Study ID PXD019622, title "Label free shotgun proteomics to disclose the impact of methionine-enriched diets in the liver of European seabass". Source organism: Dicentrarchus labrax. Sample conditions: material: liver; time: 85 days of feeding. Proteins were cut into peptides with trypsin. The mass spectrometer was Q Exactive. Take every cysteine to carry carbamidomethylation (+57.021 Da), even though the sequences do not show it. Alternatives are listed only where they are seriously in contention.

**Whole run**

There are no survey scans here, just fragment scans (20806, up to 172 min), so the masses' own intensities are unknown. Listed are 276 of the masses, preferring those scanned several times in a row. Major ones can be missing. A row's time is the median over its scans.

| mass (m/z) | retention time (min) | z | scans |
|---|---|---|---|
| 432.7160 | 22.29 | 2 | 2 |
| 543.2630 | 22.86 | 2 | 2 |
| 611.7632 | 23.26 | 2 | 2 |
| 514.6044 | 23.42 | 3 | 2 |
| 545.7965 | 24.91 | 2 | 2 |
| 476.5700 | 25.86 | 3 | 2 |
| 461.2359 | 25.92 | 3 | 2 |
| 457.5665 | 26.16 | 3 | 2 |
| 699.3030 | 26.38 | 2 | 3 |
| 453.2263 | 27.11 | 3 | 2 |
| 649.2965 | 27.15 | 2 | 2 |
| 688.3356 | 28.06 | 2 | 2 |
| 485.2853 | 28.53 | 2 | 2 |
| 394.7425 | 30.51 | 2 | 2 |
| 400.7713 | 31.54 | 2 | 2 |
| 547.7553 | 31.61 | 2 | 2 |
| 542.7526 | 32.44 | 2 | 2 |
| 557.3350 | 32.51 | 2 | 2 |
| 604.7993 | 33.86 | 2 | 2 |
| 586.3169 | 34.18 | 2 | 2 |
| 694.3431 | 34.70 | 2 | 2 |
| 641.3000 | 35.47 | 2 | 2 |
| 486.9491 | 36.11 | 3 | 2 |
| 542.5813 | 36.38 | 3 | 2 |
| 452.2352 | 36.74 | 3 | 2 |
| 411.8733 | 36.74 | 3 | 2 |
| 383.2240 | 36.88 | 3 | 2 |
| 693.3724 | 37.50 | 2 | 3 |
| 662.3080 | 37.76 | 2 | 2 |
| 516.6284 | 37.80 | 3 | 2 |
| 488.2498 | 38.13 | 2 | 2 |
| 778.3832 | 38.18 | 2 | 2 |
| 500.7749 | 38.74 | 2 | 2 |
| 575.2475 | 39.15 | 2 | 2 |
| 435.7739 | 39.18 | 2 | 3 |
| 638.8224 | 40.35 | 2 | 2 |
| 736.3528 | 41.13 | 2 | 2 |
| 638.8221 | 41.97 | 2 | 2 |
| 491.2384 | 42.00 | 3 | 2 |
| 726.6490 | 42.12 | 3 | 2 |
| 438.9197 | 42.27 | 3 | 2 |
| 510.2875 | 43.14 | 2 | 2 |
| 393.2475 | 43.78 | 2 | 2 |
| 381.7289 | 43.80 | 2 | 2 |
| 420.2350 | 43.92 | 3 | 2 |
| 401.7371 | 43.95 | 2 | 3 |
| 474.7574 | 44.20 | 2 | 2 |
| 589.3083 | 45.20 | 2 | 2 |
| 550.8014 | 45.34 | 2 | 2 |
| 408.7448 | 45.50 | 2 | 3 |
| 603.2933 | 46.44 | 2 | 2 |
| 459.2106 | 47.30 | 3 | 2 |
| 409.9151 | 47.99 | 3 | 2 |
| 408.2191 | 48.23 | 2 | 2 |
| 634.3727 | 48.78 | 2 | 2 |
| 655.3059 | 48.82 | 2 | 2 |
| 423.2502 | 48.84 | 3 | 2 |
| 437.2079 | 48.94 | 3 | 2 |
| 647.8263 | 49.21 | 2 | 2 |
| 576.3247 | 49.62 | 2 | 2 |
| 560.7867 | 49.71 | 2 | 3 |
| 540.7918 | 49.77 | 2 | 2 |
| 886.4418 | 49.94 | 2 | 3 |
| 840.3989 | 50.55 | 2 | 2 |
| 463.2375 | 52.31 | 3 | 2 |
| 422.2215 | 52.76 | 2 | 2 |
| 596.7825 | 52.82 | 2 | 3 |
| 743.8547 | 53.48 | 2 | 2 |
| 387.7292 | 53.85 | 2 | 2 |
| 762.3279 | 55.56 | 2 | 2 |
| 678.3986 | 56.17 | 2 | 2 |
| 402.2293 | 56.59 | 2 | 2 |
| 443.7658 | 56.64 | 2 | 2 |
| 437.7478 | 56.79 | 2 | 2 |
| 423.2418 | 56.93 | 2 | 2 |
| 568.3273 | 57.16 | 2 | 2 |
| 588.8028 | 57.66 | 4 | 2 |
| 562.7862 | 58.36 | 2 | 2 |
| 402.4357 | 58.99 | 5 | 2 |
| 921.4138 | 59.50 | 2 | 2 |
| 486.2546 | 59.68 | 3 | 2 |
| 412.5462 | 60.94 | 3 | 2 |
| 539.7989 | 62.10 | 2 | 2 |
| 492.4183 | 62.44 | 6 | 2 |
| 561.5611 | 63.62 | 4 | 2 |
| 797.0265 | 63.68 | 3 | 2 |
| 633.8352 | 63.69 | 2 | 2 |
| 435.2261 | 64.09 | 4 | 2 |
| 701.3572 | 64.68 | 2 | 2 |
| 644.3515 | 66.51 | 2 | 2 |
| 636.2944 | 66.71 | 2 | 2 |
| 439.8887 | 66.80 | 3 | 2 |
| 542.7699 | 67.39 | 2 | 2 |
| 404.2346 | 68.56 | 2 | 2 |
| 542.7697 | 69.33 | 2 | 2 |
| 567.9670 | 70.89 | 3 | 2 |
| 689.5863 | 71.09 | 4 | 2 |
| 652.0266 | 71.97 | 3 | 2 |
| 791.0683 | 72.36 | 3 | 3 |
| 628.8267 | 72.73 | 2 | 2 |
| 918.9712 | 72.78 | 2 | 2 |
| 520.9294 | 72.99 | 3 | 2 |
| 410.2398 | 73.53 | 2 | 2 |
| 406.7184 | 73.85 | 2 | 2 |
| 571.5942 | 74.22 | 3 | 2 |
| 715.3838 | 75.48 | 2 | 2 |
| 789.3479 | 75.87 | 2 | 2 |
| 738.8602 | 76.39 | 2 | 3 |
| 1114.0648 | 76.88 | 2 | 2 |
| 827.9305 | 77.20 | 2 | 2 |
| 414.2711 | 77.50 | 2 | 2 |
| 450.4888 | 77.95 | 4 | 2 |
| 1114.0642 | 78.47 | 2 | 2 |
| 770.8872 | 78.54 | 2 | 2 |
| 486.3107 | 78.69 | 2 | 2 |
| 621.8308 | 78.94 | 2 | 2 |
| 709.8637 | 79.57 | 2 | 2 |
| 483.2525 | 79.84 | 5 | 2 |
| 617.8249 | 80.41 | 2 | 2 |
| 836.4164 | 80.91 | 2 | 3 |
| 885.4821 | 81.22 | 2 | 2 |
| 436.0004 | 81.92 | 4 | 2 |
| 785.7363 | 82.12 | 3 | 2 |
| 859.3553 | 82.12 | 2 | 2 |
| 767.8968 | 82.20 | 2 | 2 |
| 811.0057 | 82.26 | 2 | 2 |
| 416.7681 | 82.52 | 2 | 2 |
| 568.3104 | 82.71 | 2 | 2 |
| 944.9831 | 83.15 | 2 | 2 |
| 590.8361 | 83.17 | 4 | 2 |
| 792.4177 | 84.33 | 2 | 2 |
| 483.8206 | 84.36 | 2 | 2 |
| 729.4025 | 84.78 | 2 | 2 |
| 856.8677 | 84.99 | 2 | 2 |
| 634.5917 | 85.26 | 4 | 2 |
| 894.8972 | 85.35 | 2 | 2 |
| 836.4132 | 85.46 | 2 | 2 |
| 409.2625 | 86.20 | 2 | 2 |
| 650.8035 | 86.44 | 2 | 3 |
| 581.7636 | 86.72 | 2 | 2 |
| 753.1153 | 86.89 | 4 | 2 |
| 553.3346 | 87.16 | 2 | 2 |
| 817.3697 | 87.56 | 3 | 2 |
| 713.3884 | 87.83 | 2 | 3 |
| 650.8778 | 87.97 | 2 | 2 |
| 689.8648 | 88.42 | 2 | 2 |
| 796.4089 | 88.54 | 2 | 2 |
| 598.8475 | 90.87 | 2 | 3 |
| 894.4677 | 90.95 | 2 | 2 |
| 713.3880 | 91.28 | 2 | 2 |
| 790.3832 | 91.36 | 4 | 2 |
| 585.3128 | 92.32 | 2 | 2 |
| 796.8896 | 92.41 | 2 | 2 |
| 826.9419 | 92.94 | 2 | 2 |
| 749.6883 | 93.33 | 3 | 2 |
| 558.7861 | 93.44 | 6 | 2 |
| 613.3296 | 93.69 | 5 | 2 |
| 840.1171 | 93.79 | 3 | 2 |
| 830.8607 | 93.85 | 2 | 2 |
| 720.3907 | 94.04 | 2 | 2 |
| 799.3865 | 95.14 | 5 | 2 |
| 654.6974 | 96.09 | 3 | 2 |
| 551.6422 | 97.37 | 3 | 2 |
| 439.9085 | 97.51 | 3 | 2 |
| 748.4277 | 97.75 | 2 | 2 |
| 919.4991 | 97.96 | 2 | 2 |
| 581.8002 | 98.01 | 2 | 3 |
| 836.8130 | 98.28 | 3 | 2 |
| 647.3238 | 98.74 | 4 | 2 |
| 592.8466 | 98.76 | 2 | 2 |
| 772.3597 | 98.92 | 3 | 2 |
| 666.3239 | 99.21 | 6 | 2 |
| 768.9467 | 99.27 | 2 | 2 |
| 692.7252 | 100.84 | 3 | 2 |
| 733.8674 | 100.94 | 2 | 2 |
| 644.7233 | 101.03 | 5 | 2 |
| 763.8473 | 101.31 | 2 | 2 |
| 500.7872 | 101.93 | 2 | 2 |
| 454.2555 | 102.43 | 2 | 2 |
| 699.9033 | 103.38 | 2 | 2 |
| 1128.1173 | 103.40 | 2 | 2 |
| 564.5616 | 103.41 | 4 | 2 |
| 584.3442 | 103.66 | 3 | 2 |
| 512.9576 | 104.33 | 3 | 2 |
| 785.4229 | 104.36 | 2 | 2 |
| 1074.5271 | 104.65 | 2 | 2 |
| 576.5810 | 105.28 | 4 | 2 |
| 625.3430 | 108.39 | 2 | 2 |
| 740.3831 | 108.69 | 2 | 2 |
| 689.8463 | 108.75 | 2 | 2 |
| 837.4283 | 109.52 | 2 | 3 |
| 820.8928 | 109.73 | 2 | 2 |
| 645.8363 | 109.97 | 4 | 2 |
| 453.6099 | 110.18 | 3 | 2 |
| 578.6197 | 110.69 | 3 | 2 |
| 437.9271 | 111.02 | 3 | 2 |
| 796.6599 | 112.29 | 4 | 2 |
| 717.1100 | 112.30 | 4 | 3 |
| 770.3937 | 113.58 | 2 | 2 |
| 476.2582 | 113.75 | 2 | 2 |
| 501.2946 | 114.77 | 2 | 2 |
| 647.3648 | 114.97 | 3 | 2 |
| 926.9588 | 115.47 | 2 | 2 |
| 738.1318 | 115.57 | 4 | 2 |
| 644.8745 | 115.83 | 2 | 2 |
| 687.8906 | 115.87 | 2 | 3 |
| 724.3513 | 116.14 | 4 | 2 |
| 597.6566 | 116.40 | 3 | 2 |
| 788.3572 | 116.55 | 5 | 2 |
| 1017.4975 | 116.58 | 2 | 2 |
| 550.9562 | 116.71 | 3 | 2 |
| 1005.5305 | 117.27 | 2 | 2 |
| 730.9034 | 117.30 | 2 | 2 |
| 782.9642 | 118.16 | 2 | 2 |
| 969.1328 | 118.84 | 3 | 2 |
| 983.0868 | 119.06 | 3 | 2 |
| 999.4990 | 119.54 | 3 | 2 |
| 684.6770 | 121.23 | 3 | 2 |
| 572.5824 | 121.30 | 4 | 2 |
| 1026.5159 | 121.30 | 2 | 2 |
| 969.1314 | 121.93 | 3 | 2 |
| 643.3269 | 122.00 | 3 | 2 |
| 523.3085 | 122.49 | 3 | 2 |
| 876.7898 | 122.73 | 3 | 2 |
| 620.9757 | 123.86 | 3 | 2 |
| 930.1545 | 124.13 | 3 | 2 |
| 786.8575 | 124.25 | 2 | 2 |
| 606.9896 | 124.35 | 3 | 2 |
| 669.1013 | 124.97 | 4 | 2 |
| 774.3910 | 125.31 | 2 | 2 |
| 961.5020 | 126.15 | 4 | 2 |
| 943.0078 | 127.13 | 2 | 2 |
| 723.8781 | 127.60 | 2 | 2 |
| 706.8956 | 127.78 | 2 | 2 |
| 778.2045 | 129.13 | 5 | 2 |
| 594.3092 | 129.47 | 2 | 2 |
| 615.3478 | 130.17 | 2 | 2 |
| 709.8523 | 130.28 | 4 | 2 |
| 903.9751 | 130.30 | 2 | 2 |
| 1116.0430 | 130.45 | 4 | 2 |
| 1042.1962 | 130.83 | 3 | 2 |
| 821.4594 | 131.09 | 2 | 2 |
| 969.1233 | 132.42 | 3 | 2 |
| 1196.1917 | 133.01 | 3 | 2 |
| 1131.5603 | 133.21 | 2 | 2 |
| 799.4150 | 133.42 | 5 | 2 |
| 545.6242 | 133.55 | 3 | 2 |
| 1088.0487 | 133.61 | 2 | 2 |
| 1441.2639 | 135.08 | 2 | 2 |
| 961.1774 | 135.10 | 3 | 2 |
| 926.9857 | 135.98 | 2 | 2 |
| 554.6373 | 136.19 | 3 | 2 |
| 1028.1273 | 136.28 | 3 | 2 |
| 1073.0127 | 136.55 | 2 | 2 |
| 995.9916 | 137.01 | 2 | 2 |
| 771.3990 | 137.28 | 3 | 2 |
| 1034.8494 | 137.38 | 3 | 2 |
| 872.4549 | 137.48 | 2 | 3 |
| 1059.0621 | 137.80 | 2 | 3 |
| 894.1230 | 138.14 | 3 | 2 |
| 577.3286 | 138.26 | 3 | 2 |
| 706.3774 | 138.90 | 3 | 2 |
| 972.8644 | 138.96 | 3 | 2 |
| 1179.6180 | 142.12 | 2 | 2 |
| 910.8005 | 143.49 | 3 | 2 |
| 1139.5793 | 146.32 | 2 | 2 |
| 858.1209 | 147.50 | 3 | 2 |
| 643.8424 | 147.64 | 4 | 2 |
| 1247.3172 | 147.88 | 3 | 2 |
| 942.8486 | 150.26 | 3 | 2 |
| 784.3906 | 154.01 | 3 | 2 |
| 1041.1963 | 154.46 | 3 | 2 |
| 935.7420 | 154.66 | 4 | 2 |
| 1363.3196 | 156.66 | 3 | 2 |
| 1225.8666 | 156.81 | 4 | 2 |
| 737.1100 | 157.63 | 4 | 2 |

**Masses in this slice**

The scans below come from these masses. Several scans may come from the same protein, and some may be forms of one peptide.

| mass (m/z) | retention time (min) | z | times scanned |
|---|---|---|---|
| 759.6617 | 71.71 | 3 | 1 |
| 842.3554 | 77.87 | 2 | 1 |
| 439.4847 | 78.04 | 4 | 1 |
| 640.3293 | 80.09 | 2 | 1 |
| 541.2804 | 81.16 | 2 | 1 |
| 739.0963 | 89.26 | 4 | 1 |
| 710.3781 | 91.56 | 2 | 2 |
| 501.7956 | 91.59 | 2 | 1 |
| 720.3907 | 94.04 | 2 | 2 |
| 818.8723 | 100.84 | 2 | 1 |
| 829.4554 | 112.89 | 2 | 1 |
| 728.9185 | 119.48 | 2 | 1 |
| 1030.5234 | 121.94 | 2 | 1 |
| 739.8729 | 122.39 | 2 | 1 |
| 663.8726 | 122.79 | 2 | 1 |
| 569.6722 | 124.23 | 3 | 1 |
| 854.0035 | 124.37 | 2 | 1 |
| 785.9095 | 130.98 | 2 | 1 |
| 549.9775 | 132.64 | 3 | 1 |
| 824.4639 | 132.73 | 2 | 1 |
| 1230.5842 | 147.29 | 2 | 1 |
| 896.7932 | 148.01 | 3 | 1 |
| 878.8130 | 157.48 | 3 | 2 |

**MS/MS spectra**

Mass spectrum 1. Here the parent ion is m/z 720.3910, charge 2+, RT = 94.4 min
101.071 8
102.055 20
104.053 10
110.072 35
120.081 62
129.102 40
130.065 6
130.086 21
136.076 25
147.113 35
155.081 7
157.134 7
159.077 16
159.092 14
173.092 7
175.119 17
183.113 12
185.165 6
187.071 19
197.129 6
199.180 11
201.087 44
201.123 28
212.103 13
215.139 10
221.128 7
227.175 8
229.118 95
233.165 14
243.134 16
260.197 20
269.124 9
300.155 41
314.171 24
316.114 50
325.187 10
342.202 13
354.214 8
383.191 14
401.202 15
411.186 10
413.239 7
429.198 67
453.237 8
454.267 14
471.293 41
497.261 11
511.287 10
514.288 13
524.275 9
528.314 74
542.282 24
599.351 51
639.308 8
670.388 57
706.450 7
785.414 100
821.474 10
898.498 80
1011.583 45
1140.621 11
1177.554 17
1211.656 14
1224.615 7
Possible peptides:
- IDAELLDAAGPNLK [almost certain, 99%]
Source protein: Glyoxylate reductase/hydroxypyruvate reductase (grhprb, A0A8C4IWT2)
Peak identities: 147.113 y1 +K, 260.197 y2 +L, 471.293 y4 +PN, 528.314 y5 +G, 599.351 y6 +A, 670.388 y7 +A, 785.414 y8 +D, 898.498 y9 +L, 1011.583 y10 +L, 1140.621 y11 +E, 1211.656 y12 +A, 229.118 b2 +ID, 300.155 b3 +A, 429.198 b4 +E, 542.282 b5 +L, 129.102 y1-H2O, 130.086 y1-NH3, 454.267 y4-NH3, 511.287 y5-NH3, 411.186 b4-H2O, 524.275 b5-H2O, 201.123 a2, 401.202 a4, 514.288 a5, 155.081 int(GP), 159.077 int(DA-CO), 173.092 int(AE-CO), 187.071 int(DA), 199.180 int(LL-CO), 201.087 int(AE), 212.103 int(PN), 215.139 int(EL-CO), 227.175 int(LL), 243.134 int(EL), 269.124 int(GPN), 314.171 int(AEL), 316.114 int(DAE), 325.187 int(PNL), 342.202 int(LLD), 413.239 int(LLDA), 102.055 imm. E

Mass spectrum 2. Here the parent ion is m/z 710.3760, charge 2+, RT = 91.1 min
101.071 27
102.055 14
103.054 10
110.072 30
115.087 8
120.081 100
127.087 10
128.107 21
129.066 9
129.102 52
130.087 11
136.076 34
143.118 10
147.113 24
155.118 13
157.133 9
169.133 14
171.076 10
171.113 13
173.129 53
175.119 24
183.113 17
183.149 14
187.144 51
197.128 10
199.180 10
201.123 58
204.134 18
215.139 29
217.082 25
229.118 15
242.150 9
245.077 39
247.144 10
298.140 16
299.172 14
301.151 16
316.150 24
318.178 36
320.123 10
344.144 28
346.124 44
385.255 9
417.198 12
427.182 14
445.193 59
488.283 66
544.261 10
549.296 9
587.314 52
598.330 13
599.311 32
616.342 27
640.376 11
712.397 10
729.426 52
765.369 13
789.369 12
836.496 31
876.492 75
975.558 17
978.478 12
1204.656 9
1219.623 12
Possible peptides:
- VTDEVFLQGLNGK [almost certain, 99%]
Source protein: Unconventional myosin-Id (A0A8C4ICI5)
Peak identities: 147.113 y1 +K, 204.134 y2 +G, 318.178 y3 +N, 488.283 y5 +GL, 616.342 y6 +Q, 729.426 y7 +L, 876.492 y8 +F, 975.558 y9 +V, 1219.623 y11 +DE, 201.123 b2 +VT, 316.150 b3 +D, 445.193 b4 +E, 544.261 b5 +V, 129.102 y1-H2O, 130.087 y1-NH3, 301.151 y3-NH3, 599.311 y6-NH3, 712.397 y7-NH3, 183.113 b2-H2O, 298.140 b3-H2O, 427.182 b4-H2O, 173.129 a2, 417.198 a4, 143.118 int(GL-CO), 171.113 int(GL), 217.082 int(TD), 229.118 int(EV), 242.150 int(LQ), 245.077 int(DE), 247.144 int(VF), 299.172 int(LQG), 344.144 int(DEV), 346.124 int(TDE), 101.071 imm. Q, 102.055 imm. E, 120.081 imm. F

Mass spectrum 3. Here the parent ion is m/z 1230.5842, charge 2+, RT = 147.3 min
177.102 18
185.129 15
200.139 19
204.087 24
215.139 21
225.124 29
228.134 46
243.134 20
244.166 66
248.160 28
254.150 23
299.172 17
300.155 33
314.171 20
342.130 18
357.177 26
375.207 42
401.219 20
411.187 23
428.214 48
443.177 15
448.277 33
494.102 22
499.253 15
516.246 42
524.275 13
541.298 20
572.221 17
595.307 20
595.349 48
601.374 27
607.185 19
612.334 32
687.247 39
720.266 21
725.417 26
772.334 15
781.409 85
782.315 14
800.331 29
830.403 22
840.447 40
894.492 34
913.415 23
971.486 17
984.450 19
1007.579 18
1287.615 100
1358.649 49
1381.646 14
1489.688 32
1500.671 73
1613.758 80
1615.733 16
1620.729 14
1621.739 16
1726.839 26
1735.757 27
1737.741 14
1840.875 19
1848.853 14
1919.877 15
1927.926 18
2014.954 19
Possible peptides:
- NLEALALDMMAPEDTEDLIMPK [almost certain, 99%]
Source protein: DNA helicase (XRCC6, E6ZGL6)
Peak identities: 244.166 y2 +PK, 375.207 y3 +M, 601.374 y5 +LI, 1287.615 y11, 1358.649 y12 +A, 1489.688 y13 +M, 1620.729 y14 +M, 1735.757 y15 +D, 1848.853 y16 +L, 1919.877 y17 +A, 228.134 b2 +NL, 357.177 b3 +E, 428.214 b4 +A, 541.298 b5 +L, 612.334 b6 +A, 725.417 b7 +L, 840.447 b8 +D, 971.486 b9 +M, 1615.733 b15, 2014.954 y18-H2O, 411.187 b4-NH3, 524.275 b5-NH3, 595.307 b6-NH3, 1381.646 b13-H2O, 200.139 a2, 185.129 int(AL), 215.139 int(LE-CO), 225.124 int(LE-H2O), 243.134 int(LE), 300.155 int(ALD), 314.171 int(LEA), 342.130 int(PED), 443.177 int(PEDT), 572.221 int(PEDTE), 687.247 int(PEDTED), 1621.739 y14 iso1

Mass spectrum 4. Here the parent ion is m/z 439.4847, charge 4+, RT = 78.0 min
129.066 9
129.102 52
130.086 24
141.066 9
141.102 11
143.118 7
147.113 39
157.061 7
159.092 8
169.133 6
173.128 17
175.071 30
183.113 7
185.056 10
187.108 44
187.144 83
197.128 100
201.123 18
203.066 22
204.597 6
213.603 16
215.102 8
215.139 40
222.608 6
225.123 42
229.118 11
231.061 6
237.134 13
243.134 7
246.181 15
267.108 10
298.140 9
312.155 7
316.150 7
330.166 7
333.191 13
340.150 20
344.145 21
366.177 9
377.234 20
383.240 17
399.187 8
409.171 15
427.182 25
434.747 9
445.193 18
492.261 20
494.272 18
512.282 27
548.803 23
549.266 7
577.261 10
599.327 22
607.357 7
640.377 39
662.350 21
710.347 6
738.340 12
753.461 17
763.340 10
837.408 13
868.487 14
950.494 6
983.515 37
Possible peptides:
- ELDSLTLDDIKEHVK [almost certain, 99%]
Source protein: 26S proteasome non-ATPase regulatory subunit 3 (psmd3, A0A8P4GKF3)
Peak identities: 147.113 y1 +K, 246.181 y2 +V, 383.240 y3 +H, 512.282 y4 +E, 640.377 y5 +K, 753.461 y6 +I, 377.234 y6^2+, 868.487 y7 +D, 434.747 y7^2+, 983.515 y8 +D, 492.261 y8^2+, 548.803 y9^2+ +L, 599.327 y10^2+ +T, 243.134 b2 +EL, 445.193 b4 +DS, 129.102 y1-H2O, 130.086 y1-NH3, 494.272 y4-H2O, 225.123 b2-H2O, 340.150 b3-H2O, 427.182 b4-H2O, 215.139 a2, 330.166 a3, 173.128 int(SL-CO), 175.071 int(DS-CO), 183.113 int(SL-H2O), 185.056 int(DS-H2O), 201.123 int(SL), 203.066 int(DS), 229.118 int(LD), 231.061 int(DD), 237.134 int(HV), 267.108 int(EH), 298.140 int(LDS-H2O), 316.150 int(LDS), 344.145 int(LDD), 366.177 int(EHV)

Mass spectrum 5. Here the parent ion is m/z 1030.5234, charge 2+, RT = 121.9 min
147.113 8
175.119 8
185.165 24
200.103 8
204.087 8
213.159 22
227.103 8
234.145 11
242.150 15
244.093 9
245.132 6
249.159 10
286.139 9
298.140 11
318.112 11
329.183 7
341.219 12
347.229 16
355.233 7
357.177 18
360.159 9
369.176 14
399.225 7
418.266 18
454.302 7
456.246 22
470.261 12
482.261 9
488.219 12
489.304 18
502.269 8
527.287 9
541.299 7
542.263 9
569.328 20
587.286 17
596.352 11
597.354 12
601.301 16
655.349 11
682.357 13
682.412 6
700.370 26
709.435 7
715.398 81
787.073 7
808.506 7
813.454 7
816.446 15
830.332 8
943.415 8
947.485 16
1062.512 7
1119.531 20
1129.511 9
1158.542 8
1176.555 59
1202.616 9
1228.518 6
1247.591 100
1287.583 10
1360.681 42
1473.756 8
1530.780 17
Possible peptides:
- VLMDAGLIAGGDMTPEAALSK [almost certain, 99%]
Source protein: asparaginase (aspg, A0A8C4E4Y2)
Peak identities: 147.113 y1 +K, 234.145 y2 +S, 347.229 y3 +L, 418.266 y4 +A, 489.304 y5 +A, 715.398 y7 +PE, 816.446 y8 +T, 947.485 y9 +M, 1062.512 y10 +D, 1119.531 y11 +G, 1176.555 y12 +G, 1247.591 y13 +A, 1360.681 y14 +I, 1473.756 y15 +L, 1530.780 y16 +G, 213.159 b2 +VL, 587.286 b6, 700.370 b7 +L, 813.454 b8 +I, 1158.542 y12-H2O, 682.357 b7-H2O, 185.165 a2, 227.103 int(PE), 242.150 int(AGL), 244.093 int(DAG), 245.132 int(LM), 298.140 int(PEA), 318.112 int(MDA), 355.233 int(AGLI), 357.177 int(DAGL), 360.159 int(LMD), 369.176 int(PEAA), 482.261 int(PEAAL)

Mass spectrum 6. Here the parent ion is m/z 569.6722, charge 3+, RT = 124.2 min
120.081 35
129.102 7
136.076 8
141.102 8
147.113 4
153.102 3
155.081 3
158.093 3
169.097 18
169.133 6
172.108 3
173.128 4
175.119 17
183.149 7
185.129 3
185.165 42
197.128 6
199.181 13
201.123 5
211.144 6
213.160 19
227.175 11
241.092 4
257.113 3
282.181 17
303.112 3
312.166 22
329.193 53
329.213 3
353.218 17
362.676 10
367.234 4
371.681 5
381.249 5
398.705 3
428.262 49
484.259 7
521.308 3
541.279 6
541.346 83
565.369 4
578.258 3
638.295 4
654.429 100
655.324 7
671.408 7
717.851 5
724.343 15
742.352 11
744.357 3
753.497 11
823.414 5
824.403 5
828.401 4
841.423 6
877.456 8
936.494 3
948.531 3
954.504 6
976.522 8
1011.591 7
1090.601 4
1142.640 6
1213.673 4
Possible peptides:
- VLPALAMGNSVIIVPGR [almost certain, 99%]
Source protein: Aldehyde dehydrogenase 16 family, member A1 (aldh16a1, A0A8C4HNL2)
Peak identities: 175.119 y1 +R, 329.193 y3 +PG, 428.262 y4 +V, 541.346 y5 +I, 654.429 y6 +I, 753.497 y7 +V, 1011.591 y10 +GNS, 1142.640 y11 +M, 1213.673 y12 +A, 213.160 b2 +VL, 381.249 b4 +PA, 565.369 b6 +LA, 954.504 b10, 158.093 y1-NH3, 312.166 y3-NH3, 936.494 b10-H2O, 185.165 a2, 141.102 int(PA-CO), 155.081 int(PG), 169.097 int(PA), 169.133 int(VP-CO), 183.149 int(LP-CO), 185.129 int(AL), 197.128 int(VP), 199.181 int(II-CO), 211.144 int(LP), 227.175 int(II), 282.181 int(LPA), 303.112 int(MGN), 353.218 int(PALA), 367.234 int(IVPG), 484.259 int(PALAM), 541.279 int(PALAMG)

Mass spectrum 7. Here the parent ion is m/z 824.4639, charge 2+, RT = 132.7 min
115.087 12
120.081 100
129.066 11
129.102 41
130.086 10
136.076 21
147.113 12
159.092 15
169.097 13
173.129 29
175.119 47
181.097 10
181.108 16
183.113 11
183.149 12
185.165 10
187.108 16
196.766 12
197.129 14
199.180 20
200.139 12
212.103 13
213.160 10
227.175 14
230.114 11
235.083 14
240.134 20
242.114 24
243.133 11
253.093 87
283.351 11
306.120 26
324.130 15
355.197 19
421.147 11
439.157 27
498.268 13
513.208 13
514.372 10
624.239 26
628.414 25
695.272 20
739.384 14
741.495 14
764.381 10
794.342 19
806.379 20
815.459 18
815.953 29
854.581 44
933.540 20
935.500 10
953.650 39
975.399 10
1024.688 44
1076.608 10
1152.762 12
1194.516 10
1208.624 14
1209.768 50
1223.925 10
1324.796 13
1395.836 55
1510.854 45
Possible peptides:
- HDADGQAVLLNLLLR [almost certain, 99%]
Source protein: 26S proteasome non-ATPase regulatory subunit 3 (psmd3, A0A8P4GKF3)
Peak identities: 175.119 y1 +R, 514.372 y4 +LLL, 628.414 y5 +N, 741.495 y6 +L, 854.581 y7 +L, 953.650 y8 +V, 1024.688 y9 +A, 1209.768 y11 +GQ, 1324.796 y12 +D, 1395.836 y13 +A, 1510.854 y14 +D, 253.093 b2 +HD, 324.130 b3 +A, 439.157 b4 +D, 624.239 b6 +GQ, 695.272 b7 +A, 794.342 b8 +V, 235.083 b2-H2O, 306.120 b3-H2O, 421.147 b4-H2O, 815.459 parent-H2O^2+, 815.953 parent-NH3^2+, 185.165 int(VL-CO), 199.180 int(LL-CO), 213.160 int(VL), 227.175 int(LL)

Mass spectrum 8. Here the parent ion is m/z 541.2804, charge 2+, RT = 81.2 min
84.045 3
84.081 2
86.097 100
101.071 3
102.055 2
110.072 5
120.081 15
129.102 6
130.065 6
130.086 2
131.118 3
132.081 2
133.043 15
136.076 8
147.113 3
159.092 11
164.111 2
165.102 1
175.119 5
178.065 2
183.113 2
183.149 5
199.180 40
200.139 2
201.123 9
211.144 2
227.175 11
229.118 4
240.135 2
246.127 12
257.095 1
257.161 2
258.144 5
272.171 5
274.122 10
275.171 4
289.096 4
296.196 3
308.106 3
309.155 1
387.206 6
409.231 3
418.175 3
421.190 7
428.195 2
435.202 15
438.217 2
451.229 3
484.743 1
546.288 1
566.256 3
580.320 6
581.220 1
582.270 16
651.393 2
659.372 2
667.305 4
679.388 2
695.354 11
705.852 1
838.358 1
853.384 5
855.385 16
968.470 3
Possible peptides:
- ILCLFCQK [almost certain, 99%]
Source protein: Aldehyde dehydrogenase 16 family, member A1 (aldh16a1, A0A8C4HNL2)
Peak identities: 147.113 y1 +K, 275.171 y2 +Q, 435.202 y3 +C, 582.270 y4 +F, 695.354 y5 +L, 855.385 y6 +C, 428.195 y6^2+, 968.470 y7 +L, 484.743 y7^2+, 227.175 b2 +IL, 387.206 b3 +C, 129.102 y1-H2O, 130.086 y1-NH3, 257.161 y2-H2O, 258.144 y2-NH3, 418.175 y3-NH3, 838.358 y6-NH3, 199.180 a2, 246.127 int(LC-CO), 274.122 int(LC), 289.096 int(CQ), 308.106 int(FC), 421.190 int(CLF), 581.220 int(CLFC), 84.045 imm. Q-NH3, 84.081 imm. K-NH3, 86.097 imm. L/I, 101.071 imm. Q, 120.081 imm. F, 133.043 imm. C(cam)

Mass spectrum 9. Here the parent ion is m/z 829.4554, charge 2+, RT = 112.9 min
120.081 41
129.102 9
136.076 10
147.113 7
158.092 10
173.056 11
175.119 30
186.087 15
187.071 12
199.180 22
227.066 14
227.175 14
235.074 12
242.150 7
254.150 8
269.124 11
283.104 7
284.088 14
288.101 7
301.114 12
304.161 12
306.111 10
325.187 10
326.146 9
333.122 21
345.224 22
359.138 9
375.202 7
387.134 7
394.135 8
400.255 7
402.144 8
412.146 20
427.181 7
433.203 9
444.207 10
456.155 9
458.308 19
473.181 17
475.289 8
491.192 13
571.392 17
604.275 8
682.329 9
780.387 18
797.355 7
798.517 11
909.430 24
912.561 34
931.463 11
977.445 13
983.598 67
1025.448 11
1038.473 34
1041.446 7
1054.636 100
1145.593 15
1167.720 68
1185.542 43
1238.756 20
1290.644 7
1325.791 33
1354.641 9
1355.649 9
Possible peptides:
- NAM(+15.99)SALAANNLLLGLR [almost certain, 99%]
Source protein: Glyoxylate reductase/hydroxypyruvate reductase (grhprb, A0A8C4IWT2)
Peak identities: 175.119 y1 +R, 345.224 y3 +GL, 458.308 y4 +L, 571.392 y5 +L, 798.517 y7 +NL, 912.561 y8 +N, 983.598 y9 +A, 1054.636 y10 +A, 1167.720 y11 +L, 1238.756 y12 +A, 1325.791 y13 +S, 186.087 b2 +NA, 333.122 b3 +M(+15.99), 491.192 b5 +SA, 604.275 b6 +L, 269.124 b3-CH4SO, 402.144 b4-H2O, 473.181 b5-H2O, 158.092 a2, 199.180 int(LL-CO), 227.175 int(LL), 235.074 int(M(+15.99)S), 288.101 int(AM(+15.99)S-H2O), 306.111 int(AM(+15.99)S)

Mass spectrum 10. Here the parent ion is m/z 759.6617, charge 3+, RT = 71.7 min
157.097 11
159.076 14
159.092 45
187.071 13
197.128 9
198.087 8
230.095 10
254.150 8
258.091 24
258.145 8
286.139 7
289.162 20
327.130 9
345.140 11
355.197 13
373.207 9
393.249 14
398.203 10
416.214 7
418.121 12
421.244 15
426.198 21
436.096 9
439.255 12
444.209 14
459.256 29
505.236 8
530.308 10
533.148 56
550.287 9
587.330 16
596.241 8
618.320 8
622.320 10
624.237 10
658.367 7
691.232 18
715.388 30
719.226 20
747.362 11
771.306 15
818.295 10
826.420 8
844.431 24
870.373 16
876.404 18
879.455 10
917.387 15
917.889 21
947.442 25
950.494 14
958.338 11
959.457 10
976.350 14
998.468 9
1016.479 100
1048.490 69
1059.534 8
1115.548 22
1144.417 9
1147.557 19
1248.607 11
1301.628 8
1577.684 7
Possible peptides: not identified

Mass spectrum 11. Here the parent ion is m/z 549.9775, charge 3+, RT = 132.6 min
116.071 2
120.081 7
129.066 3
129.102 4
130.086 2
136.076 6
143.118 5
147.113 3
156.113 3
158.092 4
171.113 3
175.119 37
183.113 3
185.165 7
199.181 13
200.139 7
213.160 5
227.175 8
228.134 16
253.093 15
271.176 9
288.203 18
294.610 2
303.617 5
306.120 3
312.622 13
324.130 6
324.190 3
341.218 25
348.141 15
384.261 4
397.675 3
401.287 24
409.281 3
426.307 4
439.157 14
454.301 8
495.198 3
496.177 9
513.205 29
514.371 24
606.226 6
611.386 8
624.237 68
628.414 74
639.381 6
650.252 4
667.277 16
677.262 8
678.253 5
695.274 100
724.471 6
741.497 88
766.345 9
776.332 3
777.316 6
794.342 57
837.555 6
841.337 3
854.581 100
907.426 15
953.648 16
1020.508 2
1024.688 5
The same neutral mass as scan 7, in a different charge state and at about the same time. Shared peaks include that scan's b8, y1, y4, y5, y6, y7, y8 and y9.
Possible peptides:
- HDADGQAVLLNLLLR [almost certain, 99%]
Source protein: 26S proteasome non-ATPase regulatory subunit 3 (psmd3, A0A8P4GKF3)
Peak identities: 175.119 y1 +R, 288.203 y2 +L, 401.287 y3 +L, 514.371 y4 +L, 628.414 y5 +N, 741.497 y6 +L, 854.581 y7 +L, 953.648 y8 +V, 1024.688 y9 +A, 253.093 b2 +HD, 324.130 b3 +A, 439.157 b4 +D, 496.177 b5 +G, 624.237 b6 +Q, 312.622 b6^2+, 695.274 b7 +A, 348.141 b7^2+, 794.342 b8 +V, 397.675 b8^2+, 907.426 b9 +L, 1020.508 b10 +L, 158.092 y1-NH3, 271.176 y2-NH3, 384.261 y3-NH3, 611.386 y5-NH3, 724.471 y6-NH3, 837.555 y7-NH3, 306.120 b3-H2O, 606.226 b6-H2O, 303.617 b6-H2O^2+, 677.262 b7-H2O, 678.253 b7-NH3, 776.332 b8-H2O, 777.316 b8-NH3, 667.277 a7, 766.345 a8, 143.118 int(AV-CO), 171.113 int(AV), 185.165 int(VL-CO), 199.181 int(LL-CO), 200.139 int(LN-CO), 213.160 int(VL), 227.175 int(LL), 228.134 int(LN), 341.218 int(LLN), 454.301 int(LLNL)

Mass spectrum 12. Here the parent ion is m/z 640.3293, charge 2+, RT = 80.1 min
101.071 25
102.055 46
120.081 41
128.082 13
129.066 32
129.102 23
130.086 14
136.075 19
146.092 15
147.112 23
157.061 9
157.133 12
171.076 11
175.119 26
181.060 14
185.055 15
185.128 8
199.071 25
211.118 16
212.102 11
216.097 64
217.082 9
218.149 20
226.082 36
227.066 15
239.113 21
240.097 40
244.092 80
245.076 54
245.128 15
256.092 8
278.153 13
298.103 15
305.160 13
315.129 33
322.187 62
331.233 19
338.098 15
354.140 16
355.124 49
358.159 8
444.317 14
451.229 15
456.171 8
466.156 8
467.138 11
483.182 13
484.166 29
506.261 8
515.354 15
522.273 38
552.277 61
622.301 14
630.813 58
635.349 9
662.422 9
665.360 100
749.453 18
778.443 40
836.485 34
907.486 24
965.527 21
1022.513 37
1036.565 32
Possible peptides:
- NEAESSFALLAK [almost certain, 99%]
Source protein: Uncharacterized protein (zgc:154075, A0A8P4G6Q0)
Peak identities: 147.112 y1 +K, 218.149 y2 +A, 331.233 y3 +L, 444.317 y4 +L, 515.354 y5 +A, 662.422 y6 +F, 749.453 y7 +S, 836.485 y8 +S, 965.527 y9 +E, 1036.565 y10 +A, 244.092 b2 +NE, 315.129 b3 +A, 129.102 y1-H2O, 130.086 y1-NH3, 226.082 b2-H2O, 227.066 b2-NH3, 298.103 b3-NH3, 216.097 a2, 102.055 imm. E, 120.081 imm. F

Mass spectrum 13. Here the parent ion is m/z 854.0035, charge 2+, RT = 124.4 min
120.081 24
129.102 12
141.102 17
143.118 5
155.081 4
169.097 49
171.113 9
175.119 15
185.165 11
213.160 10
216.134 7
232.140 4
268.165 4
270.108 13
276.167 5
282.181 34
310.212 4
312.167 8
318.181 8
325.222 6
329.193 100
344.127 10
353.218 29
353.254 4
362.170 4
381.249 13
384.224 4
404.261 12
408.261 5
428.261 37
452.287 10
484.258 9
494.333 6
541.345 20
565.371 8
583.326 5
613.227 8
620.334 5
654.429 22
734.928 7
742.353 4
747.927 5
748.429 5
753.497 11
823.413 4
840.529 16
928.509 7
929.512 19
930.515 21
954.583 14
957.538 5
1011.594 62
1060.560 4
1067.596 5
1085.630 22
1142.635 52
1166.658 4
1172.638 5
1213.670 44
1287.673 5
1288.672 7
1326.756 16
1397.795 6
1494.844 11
The same neutral mass as scan 6, at another charge and at about the same time. Shared peaks include scan 6's y3, y4, y5, y6, y7, y10, y11 and y12.
Possible peptides:
- VLPALAMGNSVIIVPGR [almost certain, 99%]
Source protein: Aldehyde dehydrogenase 16 family, member A1 (aldh16a1, A0A8C4HNL2)
Peak identities: 175.119 y1 +R, 232.140 y2 +G, 329.193 y3 +P, 428.261 y4 +V, 541.345 y5 +I, 654.429 y6 +I, 753.497 y7 +V, 840.529 y8 +S, 1011.594 y10 +GN, 1142.635 y11 +M, 1213.670 y12 +A, 1326.756 y13 +L, 1397.795 y14 +A, 1494.844 y15 +P, 747.927 y15^2+, 213.160 b2 +VL, 310.212 b3 +P, 381.249 b4 +A, 494.333 b5 +L, 565.371 b6 +A, 1166.658 b12, 312.167 y3-NH3, 185.165 a2, 353.254 a4, 141.102 int(PA-CO), 155.081 int(PG), 169.097 int(PA), 282.181 int(LPA), 353.218 int(PALA), 484.258 int(PALAM), 748.429 y15^2+ iso1

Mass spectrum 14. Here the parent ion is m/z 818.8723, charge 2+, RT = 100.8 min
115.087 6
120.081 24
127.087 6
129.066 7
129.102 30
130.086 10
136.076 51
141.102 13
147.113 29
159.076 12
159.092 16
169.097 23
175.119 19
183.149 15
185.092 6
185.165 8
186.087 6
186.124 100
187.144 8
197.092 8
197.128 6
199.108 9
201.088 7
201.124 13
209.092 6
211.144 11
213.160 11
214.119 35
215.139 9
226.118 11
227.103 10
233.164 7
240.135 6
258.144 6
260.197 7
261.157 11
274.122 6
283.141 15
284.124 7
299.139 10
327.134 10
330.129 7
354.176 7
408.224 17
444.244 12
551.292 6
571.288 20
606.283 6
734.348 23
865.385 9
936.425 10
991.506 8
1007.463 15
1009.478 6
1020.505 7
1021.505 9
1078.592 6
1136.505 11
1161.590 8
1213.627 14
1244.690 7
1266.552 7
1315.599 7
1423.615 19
Possible peptides:
- NVSAEEAAMYYFNK [almost certain, 99%]
Source protein: peptidyl-tRNA hydrolase (A0A8P4KPI3)
Peak identities: 147.113 y1 +K, 261.157 y2 +N, 408.224 y3 +F, 571.288 y4 +Y, 734.348 y5 +Y, 865.385 y6 +M, 936.425 y7 +A, 1007.463 y8 +A, 1136.505 y9 +E, 1423.615 y12 +SAE, 214.119 b2 +NV, 129.102 y1-H2O, 130.086 y1-NH3, 197.092 b2-NH3, 283.141 b3-H2O, 284.124 b3-NH3, 354.176 b4-H2O, 186.124 a2, 159.076 int(SA), 201.088 int(AE), 240.135 int(VSA-H2O), 258.144 int(VSA), 274.122 int(AAM), 299.139 int(YY-CO), 327.134 int(YY), 330.129 int(AEE), 120.081 imm. F, 136.076 imm. Y

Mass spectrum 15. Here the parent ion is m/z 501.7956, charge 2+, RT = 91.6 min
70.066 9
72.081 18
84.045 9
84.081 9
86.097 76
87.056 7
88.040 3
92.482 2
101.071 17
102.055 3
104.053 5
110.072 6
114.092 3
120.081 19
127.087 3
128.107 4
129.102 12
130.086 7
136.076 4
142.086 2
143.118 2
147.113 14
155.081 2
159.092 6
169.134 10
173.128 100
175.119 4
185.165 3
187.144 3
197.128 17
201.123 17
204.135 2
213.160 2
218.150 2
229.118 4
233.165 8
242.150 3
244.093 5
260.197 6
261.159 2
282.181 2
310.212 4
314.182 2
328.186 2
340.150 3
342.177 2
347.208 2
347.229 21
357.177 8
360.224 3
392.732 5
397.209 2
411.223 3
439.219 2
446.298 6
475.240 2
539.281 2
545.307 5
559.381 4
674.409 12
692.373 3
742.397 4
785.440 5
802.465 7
Possible peptides:
- SLQDLVSLK [almost certain, 99%]
Source protein: Translocation protein SEC63 homolog (sec63, A0A8C4DXC7)
Peak identities: 147.113 y1 +K, 260.197 y2 +L, 347.229 y3 +S, 446.298 y4 +V, 559.381 y5 +L, 674.409 y6 +D, 802.465 y7 +Q, 201.123 b2 +SL, 129.102 y1-H2O, 130.086 y1-NH3, 785.440 y7-NH3, 392.732 y7-H2O^2+, 539.281 b5-H2O, 173.128 a2, 185.165 int(LV-CO), 213.160 int(LV), 229.118 int(DL), 242.150 int(LQ), 244.093 int(QD), 328.186 int(DLV), 357.177 int(LQD), 72.081 imm. V, 84.045 imm. Q-NH3, 84.081 imm. K-NH3, 86.097 imm. L/I, 88.040 imm. D, 101.071 imm. Q

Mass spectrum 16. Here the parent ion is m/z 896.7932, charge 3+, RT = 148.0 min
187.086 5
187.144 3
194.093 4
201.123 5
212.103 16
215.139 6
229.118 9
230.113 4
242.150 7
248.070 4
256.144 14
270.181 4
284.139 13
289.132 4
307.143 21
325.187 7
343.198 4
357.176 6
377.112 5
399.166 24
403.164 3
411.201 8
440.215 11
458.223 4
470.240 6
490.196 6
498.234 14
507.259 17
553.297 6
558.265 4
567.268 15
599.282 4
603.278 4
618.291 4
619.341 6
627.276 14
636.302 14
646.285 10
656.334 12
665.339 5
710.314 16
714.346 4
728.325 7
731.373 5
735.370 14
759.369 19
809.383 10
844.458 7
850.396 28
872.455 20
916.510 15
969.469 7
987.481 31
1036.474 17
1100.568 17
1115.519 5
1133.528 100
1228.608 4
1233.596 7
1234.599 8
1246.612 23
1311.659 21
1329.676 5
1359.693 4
Possible peptides:
- LGVSCELIDLQTILPWDVETVCK [almost certain, 99%]
Source protein: 2-oxoisovalerate dehydrogenase subunit beta, mitochondrial (bckdhb, A0A8C4E114)
Peak identities: 307.143 y2 +CK, 507.259 y4 +TV, 636.302 y5 +E, 735.370 y6 +V, 850.396 y7 +D, 1036.474 y8 +W, 1133.528 y9 +P, 567.268 y9^2+, 1246.612 y10 +L, 1359.693 y11 +I, 270.181 b3 +LGV, 646.285 b6 +SCE, 759.369 b7 +L, 872.455 b8 +I, 987.481 b9 +D, 1100.568 b10 +L, 1329.676 b12 +QT, 289.132 y2-H2O, 618.291 y5-H2O, 1115.519 y9-H2O, 558.265 y9-H2O^2+, 969.469 b9-H2O, 1311.659 b12-H2O, 731.373 a7, 844.458 a8, 187.144 int(TI-CO), 201.123 int(TV), 212.103 int(QT-H2O), 215.139 int(TI), 229.118 int(ID), 230.113 int(QT), 242.150 int(LQ), 248.070 int(SC), 256.144 int(PW-CO), 284.139 int(PW), 325.187 int(LQT-H2O), 343.198 int(LQT), 357.176 int(DLQ), 377.112 int(SCE), 399.166 int(PWD), 403.164 int(CEL), 458.223 int(DLQT), 490.196 int(SCEL), 498.234 int(PWDV), 627.276 int(PWDVE), 728.325 int(PWDVET)

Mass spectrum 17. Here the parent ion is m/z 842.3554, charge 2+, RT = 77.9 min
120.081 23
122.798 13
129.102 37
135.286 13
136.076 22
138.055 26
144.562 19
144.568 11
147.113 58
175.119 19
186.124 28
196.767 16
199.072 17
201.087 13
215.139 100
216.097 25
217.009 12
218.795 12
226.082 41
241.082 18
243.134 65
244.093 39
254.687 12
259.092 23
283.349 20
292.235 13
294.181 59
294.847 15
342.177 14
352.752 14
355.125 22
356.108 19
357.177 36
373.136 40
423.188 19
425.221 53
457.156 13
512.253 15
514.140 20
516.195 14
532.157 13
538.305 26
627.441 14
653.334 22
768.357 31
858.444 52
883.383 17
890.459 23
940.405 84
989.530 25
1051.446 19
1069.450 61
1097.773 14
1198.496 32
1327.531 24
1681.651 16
Possible peptides:
- LENEEEGDDDLMFK [almost certain, 99%]
Source protein: peptidyl-tRNA hydrolase (A0A8P4KPI3)
Peak identities: 147.113 y1 +K, 294.181 y2 +F, 425.221 y3 +M, 538.305 y4 +L, 653.334 y5 +D, 768.357 y6 +D, 883.383 y7 +D, 940.405 y8 +G, 1069.450 y9 +E, 1198.496 y10 +E, 1327.531 y11 +E, 243.134 b2 +LE, 357.177 b3 +N, 129.102 y1-H2O, 1051.446 y9-H2O, 215.139 a2, 216.097 int(EN-CO), 226.082 int(EN-H2O), 241.082 int(EE-H2O), 244.093 int(EN), 259.092 int(EE), 355.125 int(ENE-H2O), 373.136 int(ENE), 120.081 imm. F

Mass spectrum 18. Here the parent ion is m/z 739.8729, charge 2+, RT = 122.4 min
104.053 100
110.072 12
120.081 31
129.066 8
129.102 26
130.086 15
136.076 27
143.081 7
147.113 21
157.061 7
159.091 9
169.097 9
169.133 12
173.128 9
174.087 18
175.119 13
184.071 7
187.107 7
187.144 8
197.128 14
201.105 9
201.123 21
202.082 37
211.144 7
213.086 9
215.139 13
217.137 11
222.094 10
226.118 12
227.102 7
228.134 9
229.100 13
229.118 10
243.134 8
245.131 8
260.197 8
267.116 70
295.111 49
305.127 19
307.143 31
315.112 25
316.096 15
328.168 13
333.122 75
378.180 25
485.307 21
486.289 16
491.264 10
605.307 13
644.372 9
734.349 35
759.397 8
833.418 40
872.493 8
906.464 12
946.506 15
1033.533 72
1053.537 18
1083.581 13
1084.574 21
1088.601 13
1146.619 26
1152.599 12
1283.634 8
Possible peptides:
- NSMISLVENLACK [almost certain, 99%]
Source protein: Unconventional myosin-Id (A0A8C4ICI5)
Peak identities: 147.113 y1 +K, 307.143 y2 +C, 378.180 y3 +A, 491.264 y4 +L, 605.307 y5 +N, 734.349 y6 +E, 833.418 y7 +V, 946.506 y8 +L, 1033.533 y9 +S, 1146.619 y10 +I, 202.082 b2 +NS, 333.122 b3 +M, 129.102 y1-H2O, 130.086 y1-NH3, 184.071 b2-H2O, 315.112 b3-H2O, 316.096 b3-NH3, 174.087 a2, 305.127 a3, 173.128 int(IS-CO), 201.123 int(IS), 217.137 int(MI-CO), 228.134 int(NL), 229.118 int(VE), 245.131 int(MI), 104.053 imm. M
Likely co-fragmented peptide: VPMVFFDTTPIGR, 2+, precursor 740.39. Ions: 175.119 y1, 197.128 b2, 328.168 b3, 644.372 y6, 759.397 y7, 906.464 y8, 1053.537 y9, 1152.599 y10

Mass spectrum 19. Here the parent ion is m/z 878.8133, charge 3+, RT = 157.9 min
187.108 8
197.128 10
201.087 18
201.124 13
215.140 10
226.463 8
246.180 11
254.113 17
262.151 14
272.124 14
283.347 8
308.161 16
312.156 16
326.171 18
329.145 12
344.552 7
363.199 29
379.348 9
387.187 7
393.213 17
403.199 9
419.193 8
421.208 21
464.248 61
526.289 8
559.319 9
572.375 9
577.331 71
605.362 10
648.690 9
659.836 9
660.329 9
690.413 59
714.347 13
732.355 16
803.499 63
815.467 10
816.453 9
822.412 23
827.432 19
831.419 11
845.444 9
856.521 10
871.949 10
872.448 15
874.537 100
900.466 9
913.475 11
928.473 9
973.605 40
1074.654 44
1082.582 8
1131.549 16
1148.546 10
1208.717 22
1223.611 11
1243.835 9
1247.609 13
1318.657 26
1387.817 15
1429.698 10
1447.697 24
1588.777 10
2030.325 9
Possible peptides:
- VGYTPDVLTDSVAELTVALLLTTSR [almost certain, 99%]
Source protein: Glyoxylate reductase/hydroxypyruvate reductase (grhprb, A0A8C4IWT2)
Peak identities: 262.151 y2 +SR, 363.199 y3 +T, 464.248 y4 +T, 577.331 y5 +L, 690.413 y6 +L, 803.499 y7 +L, 874.537 y8 +A, 973.605 y9 +V, 1074.654 y10 +T, 1387.817 y13 +AEL, 421.208 b4, 732.355 b7 +PDV, 845.444 b8 +L, 1148.546 b11 +TDS, 1247.609 b12 +V, 1318.657 b13 +A, 1447.697 b14 +E, 559.319 y5-H2O, 856.521 y8-H2O, 403.199 b4-H2O, 714.347 b7-H2O, 827.432 b8-H2O, 928.473 b9-H2O, 393.213 a4, 187.108 int(SV), 197.128 int(LT-H2O), 201.087 int(AE), 201.124 int(TV), 215.140 int(LT), 312.156 int(PDV), 387.187 int(SVAE), 419.193 int(GYTP), 526.289 int(PDVLT)

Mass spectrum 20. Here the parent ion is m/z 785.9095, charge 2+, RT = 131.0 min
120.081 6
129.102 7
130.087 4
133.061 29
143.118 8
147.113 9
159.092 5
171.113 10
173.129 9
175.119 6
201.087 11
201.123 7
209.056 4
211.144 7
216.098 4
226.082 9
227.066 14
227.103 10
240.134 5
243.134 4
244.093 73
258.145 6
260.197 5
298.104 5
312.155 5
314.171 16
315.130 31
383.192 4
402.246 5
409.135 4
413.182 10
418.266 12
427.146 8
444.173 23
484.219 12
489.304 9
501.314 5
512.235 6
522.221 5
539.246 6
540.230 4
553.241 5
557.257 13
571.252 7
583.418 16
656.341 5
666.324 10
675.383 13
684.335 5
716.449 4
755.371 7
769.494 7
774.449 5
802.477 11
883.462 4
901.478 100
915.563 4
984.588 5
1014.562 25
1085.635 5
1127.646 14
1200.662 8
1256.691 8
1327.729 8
Possible peptides:
- DQAELLPEWASLAK [almost certain, 99%]
Source protein: Methylmalonyl-CoA mutase, mitochondrial (mmut, A0A8C4I3N6)
Peak identities: 147.113 y1 +K, 418.266 y4 +SLA, 489.304 y5 +A, 675.383 y6 +W, 901.478 y8 +PE, 1014.562 y9 +L, 1127.646 y10 +L, 1256.691 y11 +E, 1327.729 y12 +A, 244.093 b2 +DQ, 315.130 b3 +A, 444.173 b4 +E, 557.257 b5 +L, 129.102 y1-H2O, 130.087 y1-NH3, 201.123 y2-NH3, 883.462 y8-H2O, 226.082 b2-H2O, 227.066 b2-NH3, 298.104 b3-NH3, 427.146 b4-NH3, 539.246 b5-H2O, 540.230 b5-NH3, 216.098 a2, 201.087 int(AE), 211.144 int(LP), 227.103 int(PE), 243.134 int(EL), 314.171 int(AEL), 413.182 int(PEW), 484.219 int(PEWA), 571.252 int(PEWAS), 684.335 int(PEWASL), 159.092 imm. W

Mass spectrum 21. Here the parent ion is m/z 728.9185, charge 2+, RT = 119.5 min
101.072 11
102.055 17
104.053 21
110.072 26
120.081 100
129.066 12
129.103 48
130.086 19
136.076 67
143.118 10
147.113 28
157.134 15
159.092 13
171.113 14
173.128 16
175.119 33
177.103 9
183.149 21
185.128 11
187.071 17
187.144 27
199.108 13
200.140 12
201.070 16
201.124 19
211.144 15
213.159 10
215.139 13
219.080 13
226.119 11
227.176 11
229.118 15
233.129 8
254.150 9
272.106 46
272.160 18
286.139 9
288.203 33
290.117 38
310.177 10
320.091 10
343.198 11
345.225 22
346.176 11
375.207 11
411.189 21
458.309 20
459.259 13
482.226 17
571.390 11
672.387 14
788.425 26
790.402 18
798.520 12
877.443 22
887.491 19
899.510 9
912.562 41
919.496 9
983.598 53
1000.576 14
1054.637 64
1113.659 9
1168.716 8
Relative to scan 9, this peptide measures about 201.07 Da lighter. The peaks in common include scan 9's y1, y3, y4, y5, y7, y8, y9 and y10. Shifted by that mass: that scan's b5 to 290.117 (b3 here).
Possible peptides:
- MSALAANNLLLGLR [almost certain, 99%]
Source protein: Glyoxylate reductase/hydroxypyruvate reductase (grhprb, A0A8C4IWT2)
Peak identities: 175.119 y1 +R, 288.203 y2 +L, 345.225 y3 +G, 458.309 y4 +L, 571.390 y5 +L, 798.520 y7 +NL, 912.562 y8 +N, 983.598 y9 +A, 1054.637 y10 +A, 219.080 b2 +MS, 290.117 b3 +A, 201.070 b2-H2O, 272.106 b3-H2O, 254.150 int(SAL-H2O), 272.160 int(SAL), 343.198 int(SALA), 104.053 imm. M

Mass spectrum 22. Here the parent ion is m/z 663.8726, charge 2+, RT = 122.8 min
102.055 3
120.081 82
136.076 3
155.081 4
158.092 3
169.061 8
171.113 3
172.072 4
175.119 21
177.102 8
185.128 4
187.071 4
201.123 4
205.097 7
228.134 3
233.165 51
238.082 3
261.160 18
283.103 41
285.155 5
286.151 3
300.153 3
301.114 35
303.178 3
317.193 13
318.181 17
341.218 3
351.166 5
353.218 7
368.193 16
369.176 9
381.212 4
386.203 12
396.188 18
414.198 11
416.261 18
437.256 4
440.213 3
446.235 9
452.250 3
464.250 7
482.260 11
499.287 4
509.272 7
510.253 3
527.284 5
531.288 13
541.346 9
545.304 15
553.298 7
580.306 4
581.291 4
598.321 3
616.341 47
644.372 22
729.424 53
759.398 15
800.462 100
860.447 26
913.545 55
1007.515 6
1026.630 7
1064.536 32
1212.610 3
Possible peptides:
- EGNLLALAVEAAR [almost certain, 99%]
Source protein: Methylmalonyl-CoA mutase, mitochondrial (mmut, A0A8C4I3N6)
Peak identities: 175.119 y1 +R, 317.193 y3 +AA, 446.235 y4 +E, 545.304 y5 +V, 616.341 y6 +A, 729.424 y7 +L, 800.462 y8 +A, 913.545 y9 +L, 1026.630 y10 +L, 187.071 b2 +EG, 301.114 b3 +N, 414.198 b4 +L, 527.284 b5 +L, 598.321 b6 +A, 158.092 y1-NH3, 169.061 b2-H2O, 283.103 b3-H2O, 396.188 b4-H2O, 509.272 b5-H2O, 510.253 b5-NH3, 580.306 b6-H2O, 581.291 b6-NH3, 102.055 a1, 386.203 a4, 499.287 a5, 171.113 int(AV), 172.072 int(GN), 185.128 int(LA), 228.134 int(NL), 285.155 int(GNL), 300.153 int(AVE), 341.218 int(NLL)
Likely co-fragmented peptide: LFGFTDIDIQR, 2+, precursor 662.85. Ions: 261.160 b2, 303.178 y2, 318.181 b3, 416.261 y3, 531.288 y4, 644.372 y5, 759.398 y6, 860.447 y7, 1007.515 y8, 1064.536 y9

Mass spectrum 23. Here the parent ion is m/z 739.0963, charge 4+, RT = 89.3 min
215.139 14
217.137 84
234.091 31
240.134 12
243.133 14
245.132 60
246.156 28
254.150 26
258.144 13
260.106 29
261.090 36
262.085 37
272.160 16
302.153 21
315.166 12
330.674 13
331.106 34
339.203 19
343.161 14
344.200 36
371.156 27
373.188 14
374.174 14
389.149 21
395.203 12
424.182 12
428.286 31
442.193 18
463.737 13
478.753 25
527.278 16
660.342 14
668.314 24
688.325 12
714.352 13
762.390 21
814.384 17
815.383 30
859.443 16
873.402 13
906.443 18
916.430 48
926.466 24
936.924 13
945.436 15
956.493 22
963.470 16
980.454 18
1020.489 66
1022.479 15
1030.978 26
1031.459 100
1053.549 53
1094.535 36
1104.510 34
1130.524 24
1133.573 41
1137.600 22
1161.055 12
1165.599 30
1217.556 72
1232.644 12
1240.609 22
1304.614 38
Possible peptides:
- LMGAMEIFTAQQQEDIKDEDEREAR [highly likely, 90%]
Source protein: Fas (TNFRSF6) associated factor 1 (faf1, A0A8C4IUN4)
Peak identities: 246.156 y2 +AR, 660.342 y5 +ERE, 330.674 y5^2+, 688.325 y11^2+, 980.454 y16^2+, 1030.978 y17^2+ +T, 1104.510 y18^2+ +F, 1161.055 y19^2+ +I, 245.132 b2 +LM, 302.153 b3 +G, 373.188 b4 +A, 217.137 a2, 260.106 int(MGA), 374.174 int(MEI), 389.149 int(GAME)

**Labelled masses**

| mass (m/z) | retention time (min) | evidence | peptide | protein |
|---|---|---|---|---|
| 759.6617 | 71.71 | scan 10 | unknown | - |
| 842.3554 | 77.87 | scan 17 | LENEEEGDDDLMFK | peptidyl-tRNA hydrolase (A0A8P4KPI3) |
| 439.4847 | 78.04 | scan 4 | ELDSLTLDDIKEHVK | psmd3 |
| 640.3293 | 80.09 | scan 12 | NEAESSFALLAK | Uncharacterized protein (A0A8P4G6Q0) |
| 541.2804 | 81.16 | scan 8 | ILCLFCQK | aldh16a1 |
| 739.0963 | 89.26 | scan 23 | LMGAMEIFTAQQQEDIKDEDEREAR | faf1 |
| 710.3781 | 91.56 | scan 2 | VTDEVFLQGLNGK | Unconventional myosin-Id (A0A8C4ICI5) |
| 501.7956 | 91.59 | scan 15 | SLQDLVSLK | sec63 |
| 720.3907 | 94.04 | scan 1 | IDAELLDAAGPNLK | grhprb |
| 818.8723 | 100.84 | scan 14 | NVSAEEAAMYYFNK | peptidyl-tRNA hydrolase (A0A8P4KPI3) |
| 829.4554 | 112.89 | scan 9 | NAM(+15.99)SALAANNLLLGLR | grhprb |
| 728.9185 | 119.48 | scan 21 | MSALAANNLLLGLR | grhprb |
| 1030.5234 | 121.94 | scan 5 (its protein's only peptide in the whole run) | VLMDAGLIAGGDMTPEAALSK | aspg (rests on one peptide) |
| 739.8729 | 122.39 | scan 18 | NSMISLVENLACK | Unconventional myosin-Id (A0A8C4ICI5) |
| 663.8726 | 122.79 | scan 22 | EGNLLALAVEAAR | mmut |
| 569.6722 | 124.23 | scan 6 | VLPALAMGNSVIIVPGR | aldh16a1 |
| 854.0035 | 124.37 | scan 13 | VLPALAMGNSVIIVPGR | aldh16a1 |
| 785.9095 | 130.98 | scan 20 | DQAELLPEWASLAK | mmut |
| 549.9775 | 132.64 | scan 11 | HDADGQAVLLNLLLR | psmd3 |
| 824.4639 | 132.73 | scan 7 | HDADGQAVLLNLLLR | psmd3 |
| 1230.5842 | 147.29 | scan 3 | NLEALALDMMAPEDTEDLIMPK | XRCC6 |
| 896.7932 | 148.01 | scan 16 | LGVSCELIDLQTILPWDVETVCK | bckdhb |
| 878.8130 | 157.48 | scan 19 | VGYTPDVLTDSVAELTVALLLTTSR | grhprb |

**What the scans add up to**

- Scans 1, 9, 19 and 21: 4 peptides of Glyoxylate reductase/hydroxypyruvate reductase (grhprb, A0A8C4IWT2). These scans cover residues 94-107, 131-155 and 334-349 of its 359 residues.
- Scans 2 and 18: 2 peptides of Unconventional myosin-Id (A0A8C4ICI5). These scans cover residues 466-478 and 570-582 of its 979 residues.
- Scans 4, 7 and 11: 2 peptides of 26S proteasome non-ATPase regulatory subunit 3 (psmd3, A0A8P4GKF3). These scans cover residues 48-62 and 225-239 of its 517 residues.
- Scans 6, 8 and 13: 2 peptides of Aldehyde dehydrogenase 16 family, member A1 (aldh16a1, A0A8C4HNL2). These scans cover residues 178-194 and 756-763 of its 794 residues.
- Scans 14 and 17: 2 peptides of peptidyl-tRNA hydrolase (A0A8P4KPI3). These scans cover residues 47-74 of its 188 residues.
- Scans 20 and 22: 2 peptides of Methylmalonyl-CoA mutase, mitochondrial (mmut, A0A8C4I3N6). These scans cover residues 39-52 and 549-561 of its 754 residues.